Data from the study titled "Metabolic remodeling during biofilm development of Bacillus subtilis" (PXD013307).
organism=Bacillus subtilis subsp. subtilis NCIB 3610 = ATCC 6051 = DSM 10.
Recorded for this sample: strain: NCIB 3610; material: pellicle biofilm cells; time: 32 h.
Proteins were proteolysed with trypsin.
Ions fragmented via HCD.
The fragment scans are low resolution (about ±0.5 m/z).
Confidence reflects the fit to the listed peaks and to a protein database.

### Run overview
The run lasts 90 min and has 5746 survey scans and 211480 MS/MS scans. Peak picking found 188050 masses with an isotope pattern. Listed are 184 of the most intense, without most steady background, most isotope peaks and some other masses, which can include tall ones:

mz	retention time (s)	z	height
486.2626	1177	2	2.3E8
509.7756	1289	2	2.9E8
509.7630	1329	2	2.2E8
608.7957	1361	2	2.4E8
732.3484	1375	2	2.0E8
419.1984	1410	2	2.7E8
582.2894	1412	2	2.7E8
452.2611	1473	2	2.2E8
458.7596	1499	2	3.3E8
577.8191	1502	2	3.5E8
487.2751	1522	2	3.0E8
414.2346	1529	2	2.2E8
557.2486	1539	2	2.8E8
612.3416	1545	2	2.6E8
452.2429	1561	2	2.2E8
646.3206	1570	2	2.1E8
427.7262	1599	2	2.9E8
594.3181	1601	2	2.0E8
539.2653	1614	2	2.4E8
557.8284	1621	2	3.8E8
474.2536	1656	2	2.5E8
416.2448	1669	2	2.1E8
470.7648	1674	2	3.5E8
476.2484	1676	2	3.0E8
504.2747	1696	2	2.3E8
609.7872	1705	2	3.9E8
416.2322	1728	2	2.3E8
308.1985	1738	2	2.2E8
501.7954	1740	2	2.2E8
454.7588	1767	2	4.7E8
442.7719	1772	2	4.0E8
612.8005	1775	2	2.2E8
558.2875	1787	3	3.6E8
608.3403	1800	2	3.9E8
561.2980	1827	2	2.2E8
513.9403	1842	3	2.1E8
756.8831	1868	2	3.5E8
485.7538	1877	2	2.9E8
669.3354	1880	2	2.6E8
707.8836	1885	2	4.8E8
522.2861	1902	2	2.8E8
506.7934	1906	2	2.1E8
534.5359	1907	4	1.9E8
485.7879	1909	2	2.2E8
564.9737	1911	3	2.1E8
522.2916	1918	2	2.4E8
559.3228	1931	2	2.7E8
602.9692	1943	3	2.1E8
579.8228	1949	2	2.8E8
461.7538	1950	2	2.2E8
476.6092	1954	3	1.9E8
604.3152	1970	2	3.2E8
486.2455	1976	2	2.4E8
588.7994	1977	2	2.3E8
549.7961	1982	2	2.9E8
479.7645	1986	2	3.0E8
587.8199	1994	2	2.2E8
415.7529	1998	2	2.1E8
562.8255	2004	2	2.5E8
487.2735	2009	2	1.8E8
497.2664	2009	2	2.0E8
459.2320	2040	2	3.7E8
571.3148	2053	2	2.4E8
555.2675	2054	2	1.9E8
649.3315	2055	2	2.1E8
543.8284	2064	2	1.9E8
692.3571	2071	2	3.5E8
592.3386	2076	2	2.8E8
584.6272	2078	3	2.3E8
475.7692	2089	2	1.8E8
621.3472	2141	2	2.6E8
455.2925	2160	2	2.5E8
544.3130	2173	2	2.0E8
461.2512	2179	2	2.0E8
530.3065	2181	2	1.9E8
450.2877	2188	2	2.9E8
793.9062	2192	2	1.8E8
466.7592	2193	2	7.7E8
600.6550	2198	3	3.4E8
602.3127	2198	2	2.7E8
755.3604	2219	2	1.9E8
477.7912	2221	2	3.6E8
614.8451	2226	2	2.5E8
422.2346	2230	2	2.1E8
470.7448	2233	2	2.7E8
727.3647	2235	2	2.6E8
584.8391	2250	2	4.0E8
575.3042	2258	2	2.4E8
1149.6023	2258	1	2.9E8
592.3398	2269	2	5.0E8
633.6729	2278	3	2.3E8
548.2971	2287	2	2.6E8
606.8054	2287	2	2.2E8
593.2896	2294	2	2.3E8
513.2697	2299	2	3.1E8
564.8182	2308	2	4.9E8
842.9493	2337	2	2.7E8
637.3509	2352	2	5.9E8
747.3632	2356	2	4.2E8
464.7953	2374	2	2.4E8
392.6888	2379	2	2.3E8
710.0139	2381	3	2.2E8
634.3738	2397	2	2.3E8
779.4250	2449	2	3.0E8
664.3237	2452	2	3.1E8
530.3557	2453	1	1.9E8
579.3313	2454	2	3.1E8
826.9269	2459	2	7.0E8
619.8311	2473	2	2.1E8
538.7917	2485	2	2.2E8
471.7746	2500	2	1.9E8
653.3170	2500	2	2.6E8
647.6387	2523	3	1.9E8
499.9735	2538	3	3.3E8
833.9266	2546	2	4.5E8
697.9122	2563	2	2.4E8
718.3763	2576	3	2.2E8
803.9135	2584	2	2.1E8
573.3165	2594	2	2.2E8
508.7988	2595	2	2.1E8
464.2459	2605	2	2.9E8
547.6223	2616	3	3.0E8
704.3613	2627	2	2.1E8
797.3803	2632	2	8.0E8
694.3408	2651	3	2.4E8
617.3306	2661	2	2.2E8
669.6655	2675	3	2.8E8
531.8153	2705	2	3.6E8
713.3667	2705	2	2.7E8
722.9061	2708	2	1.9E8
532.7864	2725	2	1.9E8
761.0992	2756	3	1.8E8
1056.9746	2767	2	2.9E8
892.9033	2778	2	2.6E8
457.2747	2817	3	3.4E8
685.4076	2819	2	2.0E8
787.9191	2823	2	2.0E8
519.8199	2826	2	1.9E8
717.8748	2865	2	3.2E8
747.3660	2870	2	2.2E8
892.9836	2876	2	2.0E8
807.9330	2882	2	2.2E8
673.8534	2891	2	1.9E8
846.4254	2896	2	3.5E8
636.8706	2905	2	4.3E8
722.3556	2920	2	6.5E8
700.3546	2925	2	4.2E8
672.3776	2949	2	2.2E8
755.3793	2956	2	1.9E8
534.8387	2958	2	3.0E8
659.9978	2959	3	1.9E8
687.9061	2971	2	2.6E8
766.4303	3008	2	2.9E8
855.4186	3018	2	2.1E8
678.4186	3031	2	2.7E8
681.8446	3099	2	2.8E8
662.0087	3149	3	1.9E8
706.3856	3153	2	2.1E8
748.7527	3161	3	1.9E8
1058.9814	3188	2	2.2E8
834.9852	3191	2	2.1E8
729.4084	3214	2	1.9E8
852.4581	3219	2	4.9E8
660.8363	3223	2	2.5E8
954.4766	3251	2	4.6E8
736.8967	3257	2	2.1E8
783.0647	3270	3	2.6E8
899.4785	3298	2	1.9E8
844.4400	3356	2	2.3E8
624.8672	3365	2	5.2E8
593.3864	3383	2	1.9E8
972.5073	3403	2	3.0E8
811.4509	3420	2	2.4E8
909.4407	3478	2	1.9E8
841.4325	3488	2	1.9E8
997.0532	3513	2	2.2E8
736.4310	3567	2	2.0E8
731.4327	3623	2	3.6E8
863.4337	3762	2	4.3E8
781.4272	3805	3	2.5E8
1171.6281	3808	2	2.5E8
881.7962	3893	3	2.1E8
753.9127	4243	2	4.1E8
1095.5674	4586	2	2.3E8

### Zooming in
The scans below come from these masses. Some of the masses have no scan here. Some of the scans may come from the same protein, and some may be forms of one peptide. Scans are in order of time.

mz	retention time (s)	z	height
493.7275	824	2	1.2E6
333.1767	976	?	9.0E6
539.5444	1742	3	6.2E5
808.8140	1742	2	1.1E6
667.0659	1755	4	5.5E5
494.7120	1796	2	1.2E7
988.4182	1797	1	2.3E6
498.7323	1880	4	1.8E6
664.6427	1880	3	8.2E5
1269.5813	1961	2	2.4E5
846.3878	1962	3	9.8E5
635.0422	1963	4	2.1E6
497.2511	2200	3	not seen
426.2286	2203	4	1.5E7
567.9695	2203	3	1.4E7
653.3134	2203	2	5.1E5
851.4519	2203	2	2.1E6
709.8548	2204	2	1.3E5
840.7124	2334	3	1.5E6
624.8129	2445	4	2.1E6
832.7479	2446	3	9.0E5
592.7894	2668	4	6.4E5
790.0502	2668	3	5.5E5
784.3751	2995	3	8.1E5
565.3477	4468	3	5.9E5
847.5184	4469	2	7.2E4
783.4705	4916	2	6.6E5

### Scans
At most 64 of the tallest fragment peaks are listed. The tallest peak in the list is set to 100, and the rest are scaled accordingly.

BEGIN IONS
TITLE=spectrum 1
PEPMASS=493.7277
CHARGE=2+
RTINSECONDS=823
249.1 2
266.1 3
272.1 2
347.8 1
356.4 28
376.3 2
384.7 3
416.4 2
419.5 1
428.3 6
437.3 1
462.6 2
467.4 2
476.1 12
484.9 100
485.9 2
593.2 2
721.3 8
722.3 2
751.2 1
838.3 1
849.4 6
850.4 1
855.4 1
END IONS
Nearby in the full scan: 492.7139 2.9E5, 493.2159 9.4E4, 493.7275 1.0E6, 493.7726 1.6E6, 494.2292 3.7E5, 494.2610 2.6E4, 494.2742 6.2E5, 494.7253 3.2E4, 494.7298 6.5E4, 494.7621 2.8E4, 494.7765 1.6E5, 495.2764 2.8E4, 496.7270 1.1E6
Possible sequences: {"HQQSAMER": 0.90}
Source protein: Toxin YqcG (yqcG, P45942)
Explained peaks:
- b2-NH3, 249.1
- b2, 266.1
- b3-H2O, 376.3
- y7-H2O(2+), 416.4
- p-H2O(2+), 484.9
- y5, 593.2
- y6, 721.3
- y6+i, 722.3
- y7, 849.4
- y7+i, 850.4

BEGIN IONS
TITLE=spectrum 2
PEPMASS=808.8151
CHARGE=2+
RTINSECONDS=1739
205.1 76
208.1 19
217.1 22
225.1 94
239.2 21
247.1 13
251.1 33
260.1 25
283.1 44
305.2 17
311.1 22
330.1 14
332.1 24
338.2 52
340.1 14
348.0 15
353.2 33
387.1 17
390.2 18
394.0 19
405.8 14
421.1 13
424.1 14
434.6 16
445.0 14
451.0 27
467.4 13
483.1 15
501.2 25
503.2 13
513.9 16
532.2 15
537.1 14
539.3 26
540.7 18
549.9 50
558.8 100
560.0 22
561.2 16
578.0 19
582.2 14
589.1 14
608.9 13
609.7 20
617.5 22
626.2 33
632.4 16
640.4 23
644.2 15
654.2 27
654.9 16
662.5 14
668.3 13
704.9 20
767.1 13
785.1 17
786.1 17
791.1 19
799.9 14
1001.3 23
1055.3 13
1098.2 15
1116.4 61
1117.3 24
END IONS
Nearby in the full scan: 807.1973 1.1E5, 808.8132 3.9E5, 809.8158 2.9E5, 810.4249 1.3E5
Possible sequences: {"SHKGEDMTDDYFGD": 0.99}
Source protein: Toxin YqcG (yqcG, P45942)
Explained peaks:
- b2, 225.1
- y3, 338.2
- b3, 353.2
- y4, 501.2
- b5, 539.3
- b10(2+), 558.8
- a6, 626.2
- b6, 654.2
- p-H2O(2+), 799.9
- b10, 1116.4
- b10+i, 1117.3

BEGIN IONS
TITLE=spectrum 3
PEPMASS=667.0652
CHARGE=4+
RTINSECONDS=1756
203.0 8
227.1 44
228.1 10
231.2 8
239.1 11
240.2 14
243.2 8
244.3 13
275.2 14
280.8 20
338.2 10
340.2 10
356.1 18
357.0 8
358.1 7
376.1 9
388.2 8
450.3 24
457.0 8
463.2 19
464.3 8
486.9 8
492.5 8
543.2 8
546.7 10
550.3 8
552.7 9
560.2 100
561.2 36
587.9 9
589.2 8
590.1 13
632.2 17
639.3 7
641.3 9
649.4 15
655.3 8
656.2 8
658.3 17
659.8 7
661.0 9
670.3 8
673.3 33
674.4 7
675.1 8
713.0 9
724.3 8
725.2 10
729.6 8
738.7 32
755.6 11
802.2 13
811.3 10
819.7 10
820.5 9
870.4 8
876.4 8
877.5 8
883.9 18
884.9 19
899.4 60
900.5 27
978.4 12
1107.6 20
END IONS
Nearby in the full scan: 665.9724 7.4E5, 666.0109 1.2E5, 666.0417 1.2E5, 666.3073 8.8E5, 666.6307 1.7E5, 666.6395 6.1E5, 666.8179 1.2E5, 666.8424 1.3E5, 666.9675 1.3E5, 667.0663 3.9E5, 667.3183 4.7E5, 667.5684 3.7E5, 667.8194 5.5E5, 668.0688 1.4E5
Possible sequences: {"KQFLDEHNNPDHYQPELPSSNR": 0.99}
Source protein: Toxin YqcG (yqcG, P45942)
Explained peaks:
- b2-H2O, 239.1
- y5(2+), 280.8
- y3, 376.1
- y4, 463.2
- y4+i, 464.3
- b12(3+), 492.5
- y5-NH3, 543.2
- y5, 560.2
- y5+i, 561.2
- b5, 632.2
- y6-H2O or y11-H2O(2+), 655.3
- b11-H2O(2+), 661.0
- b11(2+), 670.3
- y6, 673.3
- y6+i, 674.4
- b12(2+), 738.7
- y7, 802.2
- b13(2+), 819.7
- a7, 870.4
- b14(2+), 883.9
- y8, 899.4
- y8+i, 900.5

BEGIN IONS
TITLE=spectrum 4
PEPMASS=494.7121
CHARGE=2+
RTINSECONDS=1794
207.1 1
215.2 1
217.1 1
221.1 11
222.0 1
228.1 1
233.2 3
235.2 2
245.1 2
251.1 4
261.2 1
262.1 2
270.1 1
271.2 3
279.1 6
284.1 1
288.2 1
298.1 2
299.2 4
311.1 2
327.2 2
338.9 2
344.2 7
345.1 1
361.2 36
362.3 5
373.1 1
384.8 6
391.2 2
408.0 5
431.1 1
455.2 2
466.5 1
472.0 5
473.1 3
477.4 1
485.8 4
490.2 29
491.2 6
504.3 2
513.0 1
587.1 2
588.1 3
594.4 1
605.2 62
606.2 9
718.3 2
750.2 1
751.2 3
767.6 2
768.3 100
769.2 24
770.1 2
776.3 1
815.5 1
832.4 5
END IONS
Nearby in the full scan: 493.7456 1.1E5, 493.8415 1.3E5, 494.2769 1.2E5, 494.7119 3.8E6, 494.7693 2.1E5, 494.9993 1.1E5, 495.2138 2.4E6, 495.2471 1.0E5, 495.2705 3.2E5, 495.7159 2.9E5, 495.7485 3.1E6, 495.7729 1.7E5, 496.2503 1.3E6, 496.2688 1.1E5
Possible sequences: {"GYYDEWR": 0.99}
Source protein: Uncharacterized protein YxnB (yxnB, O34704)
Explained peaks:
- b2, 221.1
- y2-NH3, 344.2
- y2, 361.2
- y2+i, 362.3
- y5(2+), 384.8
- p-H2O(2+), 485.8
- y3, 490.2
- y3+i, 491.2
- y4, 605.2
- y4+i, 606.2
- y5-NH3, 751.2
- y5, 768.3
- y5+i, 769.2

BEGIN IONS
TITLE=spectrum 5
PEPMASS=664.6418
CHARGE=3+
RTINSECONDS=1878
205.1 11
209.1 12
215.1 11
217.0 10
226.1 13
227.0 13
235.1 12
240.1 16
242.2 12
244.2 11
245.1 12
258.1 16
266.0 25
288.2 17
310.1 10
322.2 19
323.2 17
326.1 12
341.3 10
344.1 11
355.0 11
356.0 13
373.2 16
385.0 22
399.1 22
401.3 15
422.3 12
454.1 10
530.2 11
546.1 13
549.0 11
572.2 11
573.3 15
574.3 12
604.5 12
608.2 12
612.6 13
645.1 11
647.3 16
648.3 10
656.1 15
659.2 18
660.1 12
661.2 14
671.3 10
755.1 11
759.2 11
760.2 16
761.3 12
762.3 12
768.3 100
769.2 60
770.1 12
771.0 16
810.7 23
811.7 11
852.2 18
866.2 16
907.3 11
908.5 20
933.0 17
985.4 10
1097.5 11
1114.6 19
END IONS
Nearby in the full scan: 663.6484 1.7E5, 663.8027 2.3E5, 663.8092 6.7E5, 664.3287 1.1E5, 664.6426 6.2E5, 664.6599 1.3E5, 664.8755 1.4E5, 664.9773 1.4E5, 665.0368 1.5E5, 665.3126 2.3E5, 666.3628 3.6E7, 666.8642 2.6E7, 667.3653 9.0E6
Possible sequences: {"KDEPWDMGHKPGYEFR": 0.99}
Source protein: Toxin YqcG (yqcG, P45942)
Explained peaks:
- b2-H2O or y3(2+), 226.1
- b2, 244.2
- y2, 322.2
- b3-NH3, 356.0
- b3, 373.2
- y9(2+), 546.1
- b10(2+), 612.6
- b5, 656.1
- b11(2+), 661.2
- y5, 671.3
- y12(2+) or b13-H2O(2+), 762.3
- y6, 768.3
- y6+i, 769.2
- y13(2+), 810.7

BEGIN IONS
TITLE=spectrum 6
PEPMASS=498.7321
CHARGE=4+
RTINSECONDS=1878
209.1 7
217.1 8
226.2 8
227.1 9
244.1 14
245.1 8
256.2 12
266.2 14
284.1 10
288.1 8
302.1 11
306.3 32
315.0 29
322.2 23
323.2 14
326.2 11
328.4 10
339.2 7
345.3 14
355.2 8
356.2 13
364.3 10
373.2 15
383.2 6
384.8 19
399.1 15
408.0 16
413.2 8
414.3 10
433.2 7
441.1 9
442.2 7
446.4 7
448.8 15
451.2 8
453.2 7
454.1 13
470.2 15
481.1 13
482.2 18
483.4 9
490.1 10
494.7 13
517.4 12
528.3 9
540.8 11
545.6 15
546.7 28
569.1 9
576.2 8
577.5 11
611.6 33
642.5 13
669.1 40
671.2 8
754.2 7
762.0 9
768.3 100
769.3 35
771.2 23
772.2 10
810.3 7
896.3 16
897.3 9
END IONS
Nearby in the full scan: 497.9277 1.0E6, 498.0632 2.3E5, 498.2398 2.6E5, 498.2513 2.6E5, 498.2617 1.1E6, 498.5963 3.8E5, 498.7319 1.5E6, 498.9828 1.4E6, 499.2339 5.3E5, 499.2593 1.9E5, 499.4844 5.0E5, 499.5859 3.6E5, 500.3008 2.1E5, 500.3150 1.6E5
Same neutral mass as scan 5, at another charge and at about the same time. Shared peaks include that scan's b2, b3, y2, y5, y6 and y13(2+).
Possible sequences: {"KDEPWDMGHKPGYEFR": 0.99}
Source protein: Toxin YqcG (yqcG, P45942)
Explained peaks:
- b2-NH3, 227.1
- b2, 244.1
- y2, 322.2
- b3-H2O, 355.2
- b3-NH3, 356.2
- b3, 373.2
- y6(2+), 384.8
- y3-H2O, 433.2
- y11(3+), 446.4
- y3, 451.2
- b4-NH3, 453.2
- b4, 470.2
- y8(2+), 517.4
- y10(2+), 611.6
- y11(2+), 669.1
- y5, 671.2
- y12(2+), 762.0
- y6, 768.3
- y6+i, 769.3
- b13(2+) or b6, 771.2
- y13(2+), 810.3
- y7, 896.3
- y7+i, 897.3

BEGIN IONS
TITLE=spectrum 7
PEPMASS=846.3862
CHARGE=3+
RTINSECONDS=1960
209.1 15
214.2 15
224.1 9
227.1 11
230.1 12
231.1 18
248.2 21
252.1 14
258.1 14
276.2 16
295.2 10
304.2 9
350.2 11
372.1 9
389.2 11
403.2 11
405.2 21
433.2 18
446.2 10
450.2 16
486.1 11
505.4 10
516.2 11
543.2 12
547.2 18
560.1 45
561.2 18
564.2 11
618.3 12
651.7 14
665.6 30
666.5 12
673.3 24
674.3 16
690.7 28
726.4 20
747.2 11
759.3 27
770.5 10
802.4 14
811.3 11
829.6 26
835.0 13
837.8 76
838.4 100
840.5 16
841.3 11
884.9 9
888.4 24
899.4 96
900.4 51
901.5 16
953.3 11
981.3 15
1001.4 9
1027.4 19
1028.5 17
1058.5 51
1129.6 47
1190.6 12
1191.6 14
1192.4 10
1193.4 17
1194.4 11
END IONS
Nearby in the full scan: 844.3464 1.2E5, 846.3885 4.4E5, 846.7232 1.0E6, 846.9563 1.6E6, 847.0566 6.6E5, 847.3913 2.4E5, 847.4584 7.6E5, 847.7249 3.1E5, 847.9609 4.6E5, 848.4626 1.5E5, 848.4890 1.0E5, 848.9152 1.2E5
Against scan 3, this peptide measures about 128.09 Da lighter. The peaks in common include scan 3's y5, y6, y7 and y8.
Possible sequences: {"QFLDEHNNPDHYQPELPSSNR": 0.99}
Source protein: Toxin YqcG (yqcG, P45942)
Explained peaks:
- b2-H2O, 258.1
- b2, 276.2
- b3-NH3, 372.1
- b3, 389.2
- y4-NH3, 446.2
- y8(2+) or b11(3+), 450.2
- b4-H2O, 486.1
- y5-NH3, 543.2
- y5, 560.1
- y5+i, 561.2
- b11-H2O(2+) or b11-NH3(2+), 665.6
- y6, 673.3
- y13(2+), 770.5
- y7, 802.4
- p-H2O(3+), 840.5
- y15(2+), 884.9
- y8, 899.4
- y8+i, 900.4
- y16(2+), 953.3
- y9, 1027.4
- y10, 1190.6

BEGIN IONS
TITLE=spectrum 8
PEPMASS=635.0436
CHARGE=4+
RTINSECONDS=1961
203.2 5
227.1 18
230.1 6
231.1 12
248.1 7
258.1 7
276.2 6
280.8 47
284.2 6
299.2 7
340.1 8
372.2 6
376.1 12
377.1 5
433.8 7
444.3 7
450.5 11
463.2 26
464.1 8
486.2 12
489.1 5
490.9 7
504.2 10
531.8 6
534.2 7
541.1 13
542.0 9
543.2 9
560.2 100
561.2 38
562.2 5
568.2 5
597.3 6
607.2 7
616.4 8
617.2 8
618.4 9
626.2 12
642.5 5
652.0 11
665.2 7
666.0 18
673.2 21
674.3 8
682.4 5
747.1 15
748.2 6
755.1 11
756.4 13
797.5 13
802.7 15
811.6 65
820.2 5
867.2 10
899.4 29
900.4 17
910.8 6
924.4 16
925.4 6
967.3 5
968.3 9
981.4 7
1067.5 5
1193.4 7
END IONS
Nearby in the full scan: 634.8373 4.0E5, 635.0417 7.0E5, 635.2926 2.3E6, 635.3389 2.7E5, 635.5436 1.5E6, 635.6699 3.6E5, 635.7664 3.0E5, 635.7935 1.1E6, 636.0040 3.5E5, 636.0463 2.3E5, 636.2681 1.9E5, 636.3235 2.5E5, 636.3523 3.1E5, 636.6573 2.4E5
The same neutral mass as scan 7, at another charge and at about the same time. The peaks in common include scan 7's b2, y5, y6 and y8.
Possible sequences: {"QFLDEHNNPDHYQPELPSSNR": 0.90}
Source protein: Toxin YqcG (yqcG, P45942)
Explained peaks:
- a2, 248.1
- b2-H2O, 258.1
- b2, 276.2
- y5(2+), 280.8
- b3-NH3, 372.2
- y3, 376.1
- y4, 463.2
- y4+i, 464.1
- b4-H2O, 486.2
- b4, 504.2
- y5-NH3, 543.2
- y5, 560.2
- y5+i, 561.2
- b11-H2O(2+), 665.2
- y6, 673.2
- b7-NH3, 867.2
- y8, 899.4
- y8+i, 900.4
- b10-NH3, 1193.4

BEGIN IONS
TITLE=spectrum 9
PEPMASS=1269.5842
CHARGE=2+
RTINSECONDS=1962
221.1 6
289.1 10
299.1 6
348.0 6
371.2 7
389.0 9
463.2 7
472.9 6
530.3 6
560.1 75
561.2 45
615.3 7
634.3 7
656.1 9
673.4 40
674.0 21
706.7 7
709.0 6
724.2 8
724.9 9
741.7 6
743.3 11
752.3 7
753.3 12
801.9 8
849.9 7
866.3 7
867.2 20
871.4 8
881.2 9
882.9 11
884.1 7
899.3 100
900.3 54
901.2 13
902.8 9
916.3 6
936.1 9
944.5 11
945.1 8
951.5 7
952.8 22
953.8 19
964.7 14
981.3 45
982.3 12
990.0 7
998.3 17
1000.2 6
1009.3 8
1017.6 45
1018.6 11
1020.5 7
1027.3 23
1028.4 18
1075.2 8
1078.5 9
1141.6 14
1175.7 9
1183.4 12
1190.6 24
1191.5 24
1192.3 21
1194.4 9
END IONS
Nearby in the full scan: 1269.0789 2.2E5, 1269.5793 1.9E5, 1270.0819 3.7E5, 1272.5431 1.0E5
Possible sequences: {"QFLDEHNNPDHYQPELPSSNR as its M+1 isotope": 0.99}
Source protein: Toxin YqcG (yqcG, P45942)
Explained peaks:
- y2, 289.1
- b3-H2O, 371.2
- b3, 389.0
- y4, 463.2
- y5, 560.1
- b5-H2O, 615.3
- y6, 673.4
- b6-H2O, 752.3
- b6-NH3, 753.3
- b7-H2O, 866.3
- b7-NH3, 867.2
- y8, 899.3
- y8+i, 900.3
- y16(2+), 952.8
- b8-NH3, 981.3
- b8-NH3+i, 982.3
- b8, 998.3
- y9-H2O, 1009.3
- y17(2+), 1017.6
- y9, 1027.3
- y9+i, 1028.4
- b9-NH3, 1078.5
- y10, 1190.6

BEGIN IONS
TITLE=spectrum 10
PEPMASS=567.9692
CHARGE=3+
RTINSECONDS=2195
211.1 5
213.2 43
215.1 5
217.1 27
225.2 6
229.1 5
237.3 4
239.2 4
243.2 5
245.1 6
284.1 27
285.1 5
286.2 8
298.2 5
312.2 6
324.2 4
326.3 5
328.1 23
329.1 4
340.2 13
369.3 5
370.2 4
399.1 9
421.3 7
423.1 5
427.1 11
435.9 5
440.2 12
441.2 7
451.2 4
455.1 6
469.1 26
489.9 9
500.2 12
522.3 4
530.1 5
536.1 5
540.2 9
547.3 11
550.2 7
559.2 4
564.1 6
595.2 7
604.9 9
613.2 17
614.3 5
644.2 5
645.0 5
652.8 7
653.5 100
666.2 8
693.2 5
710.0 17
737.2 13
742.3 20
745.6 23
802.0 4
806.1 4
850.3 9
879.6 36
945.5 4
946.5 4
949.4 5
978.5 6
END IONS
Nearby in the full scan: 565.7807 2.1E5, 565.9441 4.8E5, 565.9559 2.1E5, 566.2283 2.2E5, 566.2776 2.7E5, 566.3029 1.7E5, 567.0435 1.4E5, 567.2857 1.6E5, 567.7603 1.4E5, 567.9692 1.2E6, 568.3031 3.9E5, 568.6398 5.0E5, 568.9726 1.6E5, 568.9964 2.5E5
Possible sequences: {"VLALPDDVHELSTHR": 0.99}
Source protein: Uncharacterized protein YxnB (yxnB, O34704)
Explained peaks:
- b2, 213.2
- b3, 284.1
- y2, 312.2
- a4, 369.3
- y7(2+), 440.2
- y8(2+), 489.9
- y4, 500.2
- y9(2+), 547.3
- y10(2+), 604.9
- y5, 613.2
- y5+i, 614.3
- y11(2+), 653.5
- y12(2+), 710.0
- y6, 742.3
- y13(2+), 745.6
- y14(2+), 802.0
- y7, 879.6
- y8, 978.5

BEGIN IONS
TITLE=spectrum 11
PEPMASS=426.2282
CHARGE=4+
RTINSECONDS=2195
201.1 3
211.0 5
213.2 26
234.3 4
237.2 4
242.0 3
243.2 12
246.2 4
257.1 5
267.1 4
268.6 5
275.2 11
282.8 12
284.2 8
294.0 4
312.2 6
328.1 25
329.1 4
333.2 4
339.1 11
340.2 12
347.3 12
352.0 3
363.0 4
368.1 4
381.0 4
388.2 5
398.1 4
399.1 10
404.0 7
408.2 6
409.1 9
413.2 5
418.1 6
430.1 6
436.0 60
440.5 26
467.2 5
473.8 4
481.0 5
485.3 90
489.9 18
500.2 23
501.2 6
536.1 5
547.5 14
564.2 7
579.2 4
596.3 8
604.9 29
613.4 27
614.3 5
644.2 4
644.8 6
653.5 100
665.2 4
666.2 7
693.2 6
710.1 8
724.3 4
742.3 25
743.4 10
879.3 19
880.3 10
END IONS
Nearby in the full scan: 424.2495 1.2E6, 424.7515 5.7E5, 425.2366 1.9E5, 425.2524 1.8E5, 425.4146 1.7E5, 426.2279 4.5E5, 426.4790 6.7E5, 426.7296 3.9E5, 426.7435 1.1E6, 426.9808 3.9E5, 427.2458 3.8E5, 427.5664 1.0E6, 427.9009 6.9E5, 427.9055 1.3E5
Same neutral mass as scan 10, at another charge and at about the same time. The peaks in common include scan 10's y5, y6, y7, y7(2+), y8(2+), y9(2+), y10(2+) and y11(2+).
Possible sequences: {"VLALPDDVHELSTHR": 0.99}
Source protein: Uncharacterized protein YxnB (yxnB, O34704)
Explained peaks:
- b2, 213.2
- b3, 284.2
- y2, 312.2
- y3, 413.2
- y11(3+), 436.0
- y7(2+), 440.5
- y8(2+), 489.9
- y4, 500.2
- y4+i, 501.2
- y9(2+), 547.5
- y10(2+), 604.9
- y5, 613.4
- y5+i, 614.3
- y11(2+), 653.5
- y6, 742.3
- y6+i, 743.4
- y7, 879.3
- y7+i, 880.3

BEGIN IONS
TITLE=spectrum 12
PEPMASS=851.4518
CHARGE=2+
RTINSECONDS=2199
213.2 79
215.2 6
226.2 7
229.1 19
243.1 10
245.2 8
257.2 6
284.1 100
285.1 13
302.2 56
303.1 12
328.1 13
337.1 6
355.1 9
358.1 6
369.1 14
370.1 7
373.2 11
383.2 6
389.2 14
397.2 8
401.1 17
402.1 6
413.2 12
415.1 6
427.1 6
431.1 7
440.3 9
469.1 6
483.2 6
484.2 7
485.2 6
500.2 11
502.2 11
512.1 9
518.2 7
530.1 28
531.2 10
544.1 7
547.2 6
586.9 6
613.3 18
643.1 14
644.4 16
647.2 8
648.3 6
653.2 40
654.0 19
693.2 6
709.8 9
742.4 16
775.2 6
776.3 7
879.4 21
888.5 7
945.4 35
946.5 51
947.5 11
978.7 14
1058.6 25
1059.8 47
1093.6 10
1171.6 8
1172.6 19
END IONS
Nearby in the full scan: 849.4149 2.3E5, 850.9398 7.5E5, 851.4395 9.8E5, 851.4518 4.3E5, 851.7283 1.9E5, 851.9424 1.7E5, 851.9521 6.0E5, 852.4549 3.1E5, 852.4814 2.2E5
The same neutral mass as scan 10, in a different charge state and at about the same time. Shared peaks include that scan's y4, y5, y6, y7, y7(2+), y9(2+), y11(2+) and y12(2+).
Possible sequences: {"VLALPDDVHELSTHR": 0.99}
Source protein: Uncharacterized protein YxnB (yxnB, O34704)
Explained peaks:
- b2, 213.2
- b3, 284.1
- b4, 397.2
- y3, 413.2
- y7-H2O(2+), 431.1
- y7(2+), 440.3
- y4-NH3, 483.2
- y4, 500.2
- y9(2+), 547.2
- y5, 613.3
- y11-H2O(2+), 644.4
- y11(2+), 653.2
- y12(2+), 709.8
- y6, 742.4
- y7, 879.4
- y9, 1093.6

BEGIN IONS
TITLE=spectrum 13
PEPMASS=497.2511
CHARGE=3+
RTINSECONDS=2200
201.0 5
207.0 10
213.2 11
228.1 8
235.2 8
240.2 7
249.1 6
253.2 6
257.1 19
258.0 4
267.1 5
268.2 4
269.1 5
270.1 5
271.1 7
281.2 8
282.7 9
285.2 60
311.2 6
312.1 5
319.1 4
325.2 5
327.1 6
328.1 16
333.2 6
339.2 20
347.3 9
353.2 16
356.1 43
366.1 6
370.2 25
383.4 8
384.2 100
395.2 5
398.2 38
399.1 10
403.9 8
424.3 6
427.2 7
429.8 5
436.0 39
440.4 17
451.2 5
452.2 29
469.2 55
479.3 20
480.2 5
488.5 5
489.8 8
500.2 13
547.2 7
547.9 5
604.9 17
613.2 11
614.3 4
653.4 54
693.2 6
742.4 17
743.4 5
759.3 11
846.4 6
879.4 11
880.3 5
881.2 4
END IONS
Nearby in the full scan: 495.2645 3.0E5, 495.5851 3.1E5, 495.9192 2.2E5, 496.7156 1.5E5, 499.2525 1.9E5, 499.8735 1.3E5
Against scan 11, this peptide measures about 212.15 Da lighter. Shared peaks include scan 11's y6, y7, y7(2+), y8(2+), y9(2+), y10(2+), y11(2+) and y11(3+).
Possible sequences: {"ALPDDVHELSTHR": 0.99}
Source protein: Uncharacterized protein YxnB (yxnB, O34704)
Explained peaks:
- y3(2+), 207.0
- y3-H2O, 395.2
- y11(3+), 436.0
- y7(2+), 440.4
- y8(2+), 489.8
- y4, 500.2
- y9(2+), 547.2
- y10(2+), 604.9
- y5, 613.2
- y5+i, 614.3
- y11(2+), 653.4
- y6, 742.4
- y6+i, 743.4
- y7, 879.4
- y7+i, 880.3

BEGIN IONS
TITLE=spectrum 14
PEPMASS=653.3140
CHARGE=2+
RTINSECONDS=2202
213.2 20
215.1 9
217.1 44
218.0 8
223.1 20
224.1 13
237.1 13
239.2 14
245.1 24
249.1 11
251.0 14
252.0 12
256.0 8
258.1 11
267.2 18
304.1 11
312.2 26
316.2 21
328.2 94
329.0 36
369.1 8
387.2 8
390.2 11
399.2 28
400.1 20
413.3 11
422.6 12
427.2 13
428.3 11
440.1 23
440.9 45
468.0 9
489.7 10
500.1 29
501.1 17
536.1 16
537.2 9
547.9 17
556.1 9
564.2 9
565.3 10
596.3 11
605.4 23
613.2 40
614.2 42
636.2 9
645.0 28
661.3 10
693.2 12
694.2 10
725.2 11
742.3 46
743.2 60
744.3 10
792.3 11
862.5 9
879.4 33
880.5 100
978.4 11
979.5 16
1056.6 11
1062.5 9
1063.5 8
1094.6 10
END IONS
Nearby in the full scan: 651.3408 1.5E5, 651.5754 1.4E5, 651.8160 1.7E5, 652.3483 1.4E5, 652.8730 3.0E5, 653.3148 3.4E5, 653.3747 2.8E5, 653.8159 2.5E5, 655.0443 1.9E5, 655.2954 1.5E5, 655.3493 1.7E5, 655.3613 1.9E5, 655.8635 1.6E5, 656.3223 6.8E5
Relative to scan 13, the neutral mass is about 184.12 Da lighter. Shared peaks include that scan's y4, y5, y6, y7 and y8(2+).
Possible sequences: {"PDDVHELSTHR": 0.99}
Source protein: Uncharacterized protein YxnB (yxnB, O34704)
Explained peaks:
- b2, 213.2
- y2, 312.2
- b3, 328.2
- a4, 399.2
- y3, 413.3
- b4, 427.2
- y8(2+), 489.7
- y4, 500.1
- b5, 564.2
- y5, 613.2
- b6, 693.2
- y6, 742.3
- y7, 879.4
- y8, 978.4

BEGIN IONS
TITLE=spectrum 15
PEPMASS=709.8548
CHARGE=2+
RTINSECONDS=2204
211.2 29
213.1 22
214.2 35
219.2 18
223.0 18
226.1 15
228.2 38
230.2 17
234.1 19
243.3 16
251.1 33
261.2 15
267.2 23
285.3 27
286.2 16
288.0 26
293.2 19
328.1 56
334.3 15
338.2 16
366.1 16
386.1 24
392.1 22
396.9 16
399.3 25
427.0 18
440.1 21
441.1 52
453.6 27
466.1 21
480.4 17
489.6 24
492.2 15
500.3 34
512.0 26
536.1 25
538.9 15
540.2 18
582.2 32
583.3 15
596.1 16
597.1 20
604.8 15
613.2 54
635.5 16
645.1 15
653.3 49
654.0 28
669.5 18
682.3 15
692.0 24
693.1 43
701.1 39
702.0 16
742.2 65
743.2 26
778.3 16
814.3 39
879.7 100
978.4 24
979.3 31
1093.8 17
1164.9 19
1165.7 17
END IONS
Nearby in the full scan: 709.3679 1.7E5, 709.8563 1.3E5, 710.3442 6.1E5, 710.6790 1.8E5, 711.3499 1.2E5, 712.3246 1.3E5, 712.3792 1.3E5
Compared with scan 13, this peptide measures about 71.04 Da lighter. Recurring here: that scan's y4, y5, y6, y7, y10(2+) and y11(2+).
Possible sequences: {"LPDDVHELSTHR": 0.99}
Source protein: Uncharacterized protein YxnB (yxnB, O34704)
Explained peaks:
- b2, 211.2
- b4, 441.1
- y4, 500.3
- b5, 540.2
- y10(2+), 604.8
- y5, 613.2
- y11(2+), 653.3
- p-H2O(2+), 701.1
- y6, 742.2
- y6+i, 743.2
- y7, 879.7
- y8, 978.4
- y9, 1093.8

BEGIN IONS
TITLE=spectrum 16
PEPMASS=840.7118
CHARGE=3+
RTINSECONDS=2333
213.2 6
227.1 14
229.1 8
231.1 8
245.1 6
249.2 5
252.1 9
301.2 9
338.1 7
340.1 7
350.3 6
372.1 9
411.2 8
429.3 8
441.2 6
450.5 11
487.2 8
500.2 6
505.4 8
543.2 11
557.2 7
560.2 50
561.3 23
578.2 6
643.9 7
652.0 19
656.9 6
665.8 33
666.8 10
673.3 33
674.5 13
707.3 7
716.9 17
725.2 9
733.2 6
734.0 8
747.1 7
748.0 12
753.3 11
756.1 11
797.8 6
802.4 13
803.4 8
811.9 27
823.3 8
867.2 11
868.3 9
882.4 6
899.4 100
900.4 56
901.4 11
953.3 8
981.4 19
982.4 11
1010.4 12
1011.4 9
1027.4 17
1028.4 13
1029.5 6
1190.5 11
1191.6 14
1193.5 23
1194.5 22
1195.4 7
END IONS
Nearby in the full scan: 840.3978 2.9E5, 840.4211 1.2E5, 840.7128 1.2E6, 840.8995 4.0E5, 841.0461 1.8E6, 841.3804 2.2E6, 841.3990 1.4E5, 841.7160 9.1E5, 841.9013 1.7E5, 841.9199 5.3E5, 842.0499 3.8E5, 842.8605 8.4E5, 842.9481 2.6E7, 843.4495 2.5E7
Against scan 7, this peptide measures about 17.02 Da lighter. Recurring here: that scan's y5, y6, y7, y8, y9 and y10. Moved by the same mass: scan 7's b3 to 372.1.
Possible sequences: {"[Gln->pyro-Glu]-QFLDEHNNPDHYQPELPSSNR": 0.99}
Source protein: Toxin YqcG (yqcG, P45942)
Explained peaks:
- a2, 231.1
- b3, 372.1
- b4, 487.2
- y5-NH3, 543.2
- y5, 560.2
- y5+i, 561.3
- b11-H2O(2+), 656.9
- b11(2+), 665.8
- y6, 673.3
- b6, 753.3
- y7, 802.4
- y7+i, 803.4
- b7, 867.2
- y8-NH3, 882.4
- y8, 899.4
- y8+i, 900.4
- y16(2+) or a8, 953.3
- b8, 981.4
- b8+i, 982.4
- y9, 1027.4
- y9+i, 1028.4
- y10, 1190.5
- b10, 1193.5
- b10+i, 1194.5

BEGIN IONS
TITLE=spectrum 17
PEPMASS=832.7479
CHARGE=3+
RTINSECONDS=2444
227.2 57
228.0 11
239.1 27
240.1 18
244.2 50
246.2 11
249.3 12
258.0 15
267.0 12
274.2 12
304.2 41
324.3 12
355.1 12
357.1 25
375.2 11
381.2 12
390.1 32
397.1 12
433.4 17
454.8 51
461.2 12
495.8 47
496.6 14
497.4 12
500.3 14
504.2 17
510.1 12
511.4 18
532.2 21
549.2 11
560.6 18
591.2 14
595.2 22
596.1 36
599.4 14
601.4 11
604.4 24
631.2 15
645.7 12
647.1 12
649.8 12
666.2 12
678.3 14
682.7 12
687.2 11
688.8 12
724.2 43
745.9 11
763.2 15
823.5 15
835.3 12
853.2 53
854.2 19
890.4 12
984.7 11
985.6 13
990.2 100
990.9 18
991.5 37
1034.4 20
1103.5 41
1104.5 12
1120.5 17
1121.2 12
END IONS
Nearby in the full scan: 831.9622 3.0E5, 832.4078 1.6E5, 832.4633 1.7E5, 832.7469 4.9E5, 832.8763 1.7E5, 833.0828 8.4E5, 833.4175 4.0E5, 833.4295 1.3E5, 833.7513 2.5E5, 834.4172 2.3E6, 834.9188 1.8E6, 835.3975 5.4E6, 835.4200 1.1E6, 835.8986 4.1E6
Possible sequences: {"KQGLTHQDIVSWIHEQYEER": 0.99}
Source protein: Uncharacterized protein YxnB (yxnB, O34704)
Explained peaks:
- b2-H2O, 239.1
- y2, 304.2
- b8(2+), 454.8
- y7(2+), 495.8
- b9(2+), 511.4
- b10(2+), 560.6
- y4, 596.1
- b11(2+), 604.4
- y5, 724.2
- y6-H2O, 835.3
- y6, 853.2
- y6+i, 854.2
- b8-H2O, 890.4
- y7, 990.2
- y8, 1103.5
- y8+i, 1104.5
- b10 or y18(2+), 1120.5

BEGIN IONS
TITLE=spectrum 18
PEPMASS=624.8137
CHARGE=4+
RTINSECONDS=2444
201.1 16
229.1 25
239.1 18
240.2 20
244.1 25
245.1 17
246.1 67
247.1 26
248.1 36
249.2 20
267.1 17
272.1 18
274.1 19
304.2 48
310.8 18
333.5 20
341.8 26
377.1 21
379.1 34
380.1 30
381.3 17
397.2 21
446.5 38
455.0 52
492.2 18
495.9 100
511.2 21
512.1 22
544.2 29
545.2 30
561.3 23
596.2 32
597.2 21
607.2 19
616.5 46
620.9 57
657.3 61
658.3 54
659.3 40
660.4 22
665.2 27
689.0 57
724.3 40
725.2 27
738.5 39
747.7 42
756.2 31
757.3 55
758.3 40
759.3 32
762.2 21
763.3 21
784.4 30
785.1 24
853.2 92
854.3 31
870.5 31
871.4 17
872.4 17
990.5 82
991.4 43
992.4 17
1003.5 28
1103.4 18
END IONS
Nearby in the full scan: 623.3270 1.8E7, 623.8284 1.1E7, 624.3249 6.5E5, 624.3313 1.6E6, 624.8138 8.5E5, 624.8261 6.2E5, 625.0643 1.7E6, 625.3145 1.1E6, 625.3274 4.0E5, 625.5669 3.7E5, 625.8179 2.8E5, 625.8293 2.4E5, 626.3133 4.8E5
The same neutral mass as scan 17, at another charge and at about the same time. Recurring here: that scan's b8(2+), y2, y4, y5, y6, y7, y7(2+) and y8.
Possible sequences: {"KQGLTHQDIVSWIHEQYEER": 0.99}
Source protein: Uncharacterized protein YxnB (yxnB, O34704)
Explained peaks:
- a2, 229.1
- b2-H2O, 239.1
- b2-NH3, 240.2
- y2, 304.2
- b6(2+), 333.5
- b7(2+), 397.2
- b8(2+), 455.0
- y7(2+), 495.9
- b5-NH3 or b9(2+), 511.2
- b10(2+), 561.3
- y4, 596.2
- y15(3+), 657.3
- b6, 665.2
- y5, 724.3
- y11(2+), 738.5
- y18(3+), 747.7
- y6, 853.2
- y6+i, 854.3
- y7, 990.5
- y7+i, 991.4
- b9-H2O, 1003.5
- y8, 1103.4

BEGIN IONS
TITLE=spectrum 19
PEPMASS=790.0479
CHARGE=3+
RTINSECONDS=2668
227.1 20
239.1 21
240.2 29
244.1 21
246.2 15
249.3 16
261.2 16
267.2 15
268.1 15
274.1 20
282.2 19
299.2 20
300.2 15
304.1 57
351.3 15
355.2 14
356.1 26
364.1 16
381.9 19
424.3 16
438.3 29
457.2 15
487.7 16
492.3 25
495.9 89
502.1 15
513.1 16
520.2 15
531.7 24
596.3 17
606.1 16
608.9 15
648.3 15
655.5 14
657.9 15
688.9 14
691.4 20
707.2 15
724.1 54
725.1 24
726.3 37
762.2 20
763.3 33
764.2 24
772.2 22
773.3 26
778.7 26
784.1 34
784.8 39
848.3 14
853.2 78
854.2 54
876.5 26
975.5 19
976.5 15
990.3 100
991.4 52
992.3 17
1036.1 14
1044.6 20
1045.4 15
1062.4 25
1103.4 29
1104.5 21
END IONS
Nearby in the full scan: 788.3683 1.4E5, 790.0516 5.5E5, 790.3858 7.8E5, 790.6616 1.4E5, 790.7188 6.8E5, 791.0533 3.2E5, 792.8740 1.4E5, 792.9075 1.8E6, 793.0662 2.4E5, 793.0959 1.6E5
Compared with scan 17, the neutral mass is about 128.10 Da lighter. The peaks in common include scan 17's y2, y5, y6, y7 and y8.
Possible sequences: {"QGLTHQDIVSWIHEQYEER": 0.90}
Source protein: Uncharacterized protein YxnB (yxnB, O34704)
Explained peaks:
- y2, 304.1
- b9-H2O(2+), 487.7
- y10(2+) or b17(3+), 688.9
- y5-NH3, 707.2
- y5, 724.1
- y5+i, 725.1
- p-H2O(3+), 784.1
- y6, 853.2
- y6+i, 854.2
- y7, 990.3
- y7+i, 991.4
- y8, 1103.4
- y8+i, 1104.5

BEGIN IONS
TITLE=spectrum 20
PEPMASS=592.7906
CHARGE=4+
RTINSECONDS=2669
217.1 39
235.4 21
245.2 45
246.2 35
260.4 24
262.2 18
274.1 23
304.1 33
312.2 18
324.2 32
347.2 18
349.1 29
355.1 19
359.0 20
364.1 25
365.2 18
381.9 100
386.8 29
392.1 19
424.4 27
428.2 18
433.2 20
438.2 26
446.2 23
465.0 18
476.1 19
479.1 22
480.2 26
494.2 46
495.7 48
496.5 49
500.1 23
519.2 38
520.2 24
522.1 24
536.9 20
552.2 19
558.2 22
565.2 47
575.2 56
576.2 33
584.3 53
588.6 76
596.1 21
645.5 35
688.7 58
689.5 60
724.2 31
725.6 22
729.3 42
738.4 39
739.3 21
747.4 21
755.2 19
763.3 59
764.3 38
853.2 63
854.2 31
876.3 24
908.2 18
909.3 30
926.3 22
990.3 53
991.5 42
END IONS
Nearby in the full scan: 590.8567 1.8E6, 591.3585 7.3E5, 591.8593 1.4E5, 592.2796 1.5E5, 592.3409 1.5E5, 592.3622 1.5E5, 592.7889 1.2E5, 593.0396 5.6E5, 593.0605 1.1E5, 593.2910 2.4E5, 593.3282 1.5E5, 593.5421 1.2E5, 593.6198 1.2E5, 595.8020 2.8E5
The same neutral mass as scan 19, in a different charge state and at about the same time. Recurring here: that scan's y2, y5, y6 and y7.
Possible sequences: {"QGLTHQDIVSWIHEQYEER": 0.99}
Source protein: Uncharacterized protein YxnB (yxnB, O34704)
Explained peaks:
- y2, 304.1
- y3, 433.2
- y8(2+), 552.2
- p-H2O(4+), 588.6
- y4, 596.1
- y9(2+), 645.5
- y10(2+), 688.7
- y5, 724.2
- y11(2+), 738.4
- y6, 853.2
- y6+i, 854.2
- b8-NH3, 876.3
- y7, 990.3
- y7+i, 991.5

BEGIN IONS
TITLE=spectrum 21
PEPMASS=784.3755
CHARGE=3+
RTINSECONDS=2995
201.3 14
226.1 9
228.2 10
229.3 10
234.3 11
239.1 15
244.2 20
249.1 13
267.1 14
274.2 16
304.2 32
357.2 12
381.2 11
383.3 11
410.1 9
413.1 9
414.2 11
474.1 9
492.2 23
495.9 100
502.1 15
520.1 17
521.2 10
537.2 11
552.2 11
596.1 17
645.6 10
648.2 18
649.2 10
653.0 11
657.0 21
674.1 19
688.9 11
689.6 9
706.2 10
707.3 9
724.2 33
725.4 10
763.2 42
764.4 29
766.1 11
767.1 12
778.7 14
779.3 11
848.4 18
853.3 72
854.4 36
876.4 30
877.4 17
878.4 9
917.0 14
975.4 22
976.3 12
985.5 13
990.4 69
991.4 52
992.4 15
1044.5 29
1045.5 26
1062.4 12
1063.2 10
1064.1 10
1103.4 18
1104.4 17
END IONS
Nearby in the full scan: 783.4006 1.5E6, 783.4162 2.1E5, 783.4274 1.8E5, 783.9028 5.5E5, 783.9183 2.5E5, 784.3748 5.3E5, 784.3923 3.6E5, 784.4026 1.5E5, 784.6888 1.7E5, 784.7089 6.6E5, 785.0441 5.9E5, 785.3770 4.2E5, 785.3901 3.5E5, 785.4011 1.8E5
Relative to scan 19, the neutral mass is about 17.02 Da lighter. Recurring here: scan 19's y2, y5, y6, y7 and y8.
Possible sequences: {"[Gln->pyro-Glu]-QGLTHQDIVSWIHEQYEER": 0.99}
Source protein: Uncharacterized protein YxnB (yxnB, O34704)
Explained peaks:
- y2, 304.2
- a5, 492.2
- y7(2+), 495.9
- b5-H2O, 502.1
- b5, 520.1
- y8(2+), 552.2
- y4, 596.1
- b6, 648.2
- b6+i, 649.2
- y10(2+), 688.9
- y5-H2O, 706.2
- y5, 724.2
- y5+i, 725.4
- b7, 763.2
- a8, 848.4
- y6, 853.3
- y6+i, 854.4
- b8, 876.4
- b8+i, 877.4
- b9, 975.4
- b9+i, 976.3
- y7, 990.4
- y7+i, 991.4
- b10, 1062.4
- b10+i, 1063.2
- y8, 1103.4

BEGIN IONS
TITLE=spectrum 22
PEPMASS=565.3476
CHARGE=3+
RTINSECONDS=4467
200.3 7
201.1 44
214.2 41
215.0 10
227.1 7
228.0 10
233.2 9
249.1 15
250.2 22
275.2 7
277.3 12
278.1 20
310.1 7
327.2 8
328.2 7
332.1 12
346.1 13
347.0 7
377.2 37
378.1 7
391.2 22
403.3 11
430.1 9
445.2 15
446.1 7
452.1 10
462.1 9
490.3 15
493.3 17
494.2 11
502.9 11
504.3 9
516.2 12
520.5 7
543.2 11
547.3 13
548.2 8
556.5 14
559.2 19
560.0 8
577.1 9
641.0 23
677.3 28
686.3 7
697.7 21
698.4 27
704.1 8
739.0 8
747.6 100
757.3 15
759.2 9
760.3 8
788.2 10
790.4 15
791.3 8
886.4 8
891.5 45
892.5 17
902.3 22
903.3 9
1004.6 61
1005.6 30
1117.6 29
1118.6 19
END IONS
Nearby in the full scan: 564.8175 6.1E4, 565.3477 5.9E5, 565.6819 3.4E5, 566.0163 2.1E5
Possible sequences: {"SIVNYIITLLAFAKK": 0.99}
Source protein: Uncharacterized protein YxnB (yxnB, O34704)
Explained peaks:
- b2, 201.1
- y2, 275.2
- y3, 346.1
- y4, 493.3
- y9(2+), 502.9
- y5-NH3, 547.3
- b5, 577.1
- y11(2+), 641.0
- y6, 677.3
- y12(2+), 698.4
- y13(2+), 747.6
- y7, 790.4
- y7+i, 791.3
- b8-H2O, 886.4
- y8, 891.5
- y8+i, 892.5
- y9, 1004.6
- y9+i, 1005.6
- y10, 1117.6
- y10+i, 1118.6

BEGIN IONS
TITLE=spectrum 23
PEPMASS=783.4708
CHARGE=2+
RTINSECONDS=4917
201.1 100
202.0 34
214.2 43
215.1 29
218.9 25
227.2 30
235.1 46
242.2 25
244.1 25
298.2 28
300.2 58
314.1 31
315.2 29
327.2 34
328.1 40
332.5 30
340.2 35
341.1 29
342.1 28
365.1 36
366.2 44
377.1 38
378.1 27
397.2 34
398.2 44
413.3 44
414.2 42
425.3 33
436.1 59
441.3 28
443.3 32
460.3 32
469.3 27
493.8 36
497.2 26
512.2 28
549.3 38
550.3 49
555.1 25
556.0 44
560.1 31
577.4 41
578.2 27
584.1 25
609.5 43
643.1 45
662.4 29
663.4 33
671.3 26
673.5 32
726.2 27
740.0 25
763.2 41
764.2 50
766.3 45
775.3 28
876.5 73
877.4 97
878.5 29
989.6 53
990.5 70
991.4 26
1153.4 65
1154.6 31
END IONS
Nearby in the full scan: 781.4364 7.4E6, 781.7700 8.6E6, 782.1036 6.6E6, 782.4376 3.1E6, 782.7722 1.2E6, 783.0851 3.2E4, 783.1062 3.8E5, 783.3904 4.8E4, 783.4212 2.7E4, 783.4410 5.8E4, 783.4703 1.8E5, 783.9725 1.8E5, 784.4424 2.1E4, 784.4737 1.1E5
Against scan 22, the neutral mass is about 128.09 Da lighter. The peaks in common include scan 22's b2 and b5. Shifted by that mass: that scan's y4 to 365.1 (y3 here), y6 to 549.3 (y5 here), y7 to 662.4 (y6 here), y9 to 876.5 (y8 here), y10 to 989.6 (y9 here).
Possible sequences: {"SIVNYIITLLAFAK": 0.99}
Source protein: Uncharacterized protein YxnB (yxnB, O34704)
Explained peaks:
- b2, 201.1
- b3, 300.2
- y3, 365.1
- b4-NH3, 397.2
- y4, 436.1
- y5, 549.3
- b5, 577.4
- y6, 662.4
- y13(2+), 740.0
- y8, 876.5
- y9, 989.6

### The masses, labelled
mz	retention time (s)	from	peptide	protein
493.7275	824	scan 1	HQQSAMER	yqcG
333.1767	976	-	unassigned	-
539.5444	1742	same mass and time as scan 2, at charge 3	SHKGEDMTDDYFGD	yqcG
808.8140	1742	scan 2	SHKGEDMTDDYFGD	yqcG
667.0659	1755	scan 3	KQFLDEHNNPDHYQPELPSSNR	yqcG
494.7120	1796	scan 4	GYYDEWR	yxnB
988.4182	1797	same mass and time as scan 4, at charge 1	GYYDEWR	yxnB
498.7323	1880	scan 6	KDEPWDMGHKPGYEFR	yqcG
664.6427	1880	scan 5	KDEPWDMGHKPGYEFR	yqcG
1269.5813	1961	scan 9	QFLDEHNNPDHYQPELPSSNR as its M+1 isotope	yqcG
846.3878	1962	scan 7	QFLDEHNNPDHYQPELPSSNR	yqcG
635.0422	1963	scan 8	QFLDEHNNPDHYQPELPSSNR	yqcG
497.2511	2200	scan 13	ALPDDVHELSTHR	yxnB
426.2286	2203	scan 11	VLALPDDVHELSTHR	yxnB
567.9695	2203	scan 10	VLALPDDVHELSTHR	yxnB
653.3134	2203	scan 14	PDDVHELSTHR	yxnB
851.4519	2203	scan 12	VLALPDDVHELSTHR	yxnB
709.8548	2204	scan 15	LPDDVHELSTHR	yxnB
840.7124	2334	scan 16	[Gln->pyro-Glu]-QFLDEHNNPDHYQPELPSSNR	yqcG
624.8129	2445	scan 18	KQGLTHQDIVSWIHEQYEER	yxnB
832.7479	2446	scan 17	KQGLTHQDIVSWIHEQYEER	yxnB
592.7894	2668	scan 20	QGLTHQDIVSWIHEQYEER	yxnB
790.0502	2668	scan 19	QGLTHQDIVSWIHEQYEER	yxnB
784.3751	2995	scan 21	[Gln->pyro-Glu]-QGLTHQDIVSWIHEQYEER	yxnB
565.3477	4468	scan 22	SIVNYIITLLAFAKK	yxnB
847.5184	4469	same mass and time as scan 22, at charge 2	SIVNYIITLLAFAKK	yxnB
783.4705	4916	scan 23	SIVNYIITLLAFAK	yxnB

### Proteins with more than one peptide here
- Scans 1, 2, 3, 5, 6, 7, 8, 9 and 16: 5 peptides of Toxin YqcG (yqcG, P45942). These scans cover residues 467-482, 484-491 and 496-531 of its 531 residues.
- Scans 4, 10, 11, 12, 13, 14, 15, 17, 18, 19, 20, 21, 22 and 23: 9 peptides of Uncharacterized protein YxnB (yxnB, O34704). These scans cover residues 6-20 and 23-63 of its 160 residues.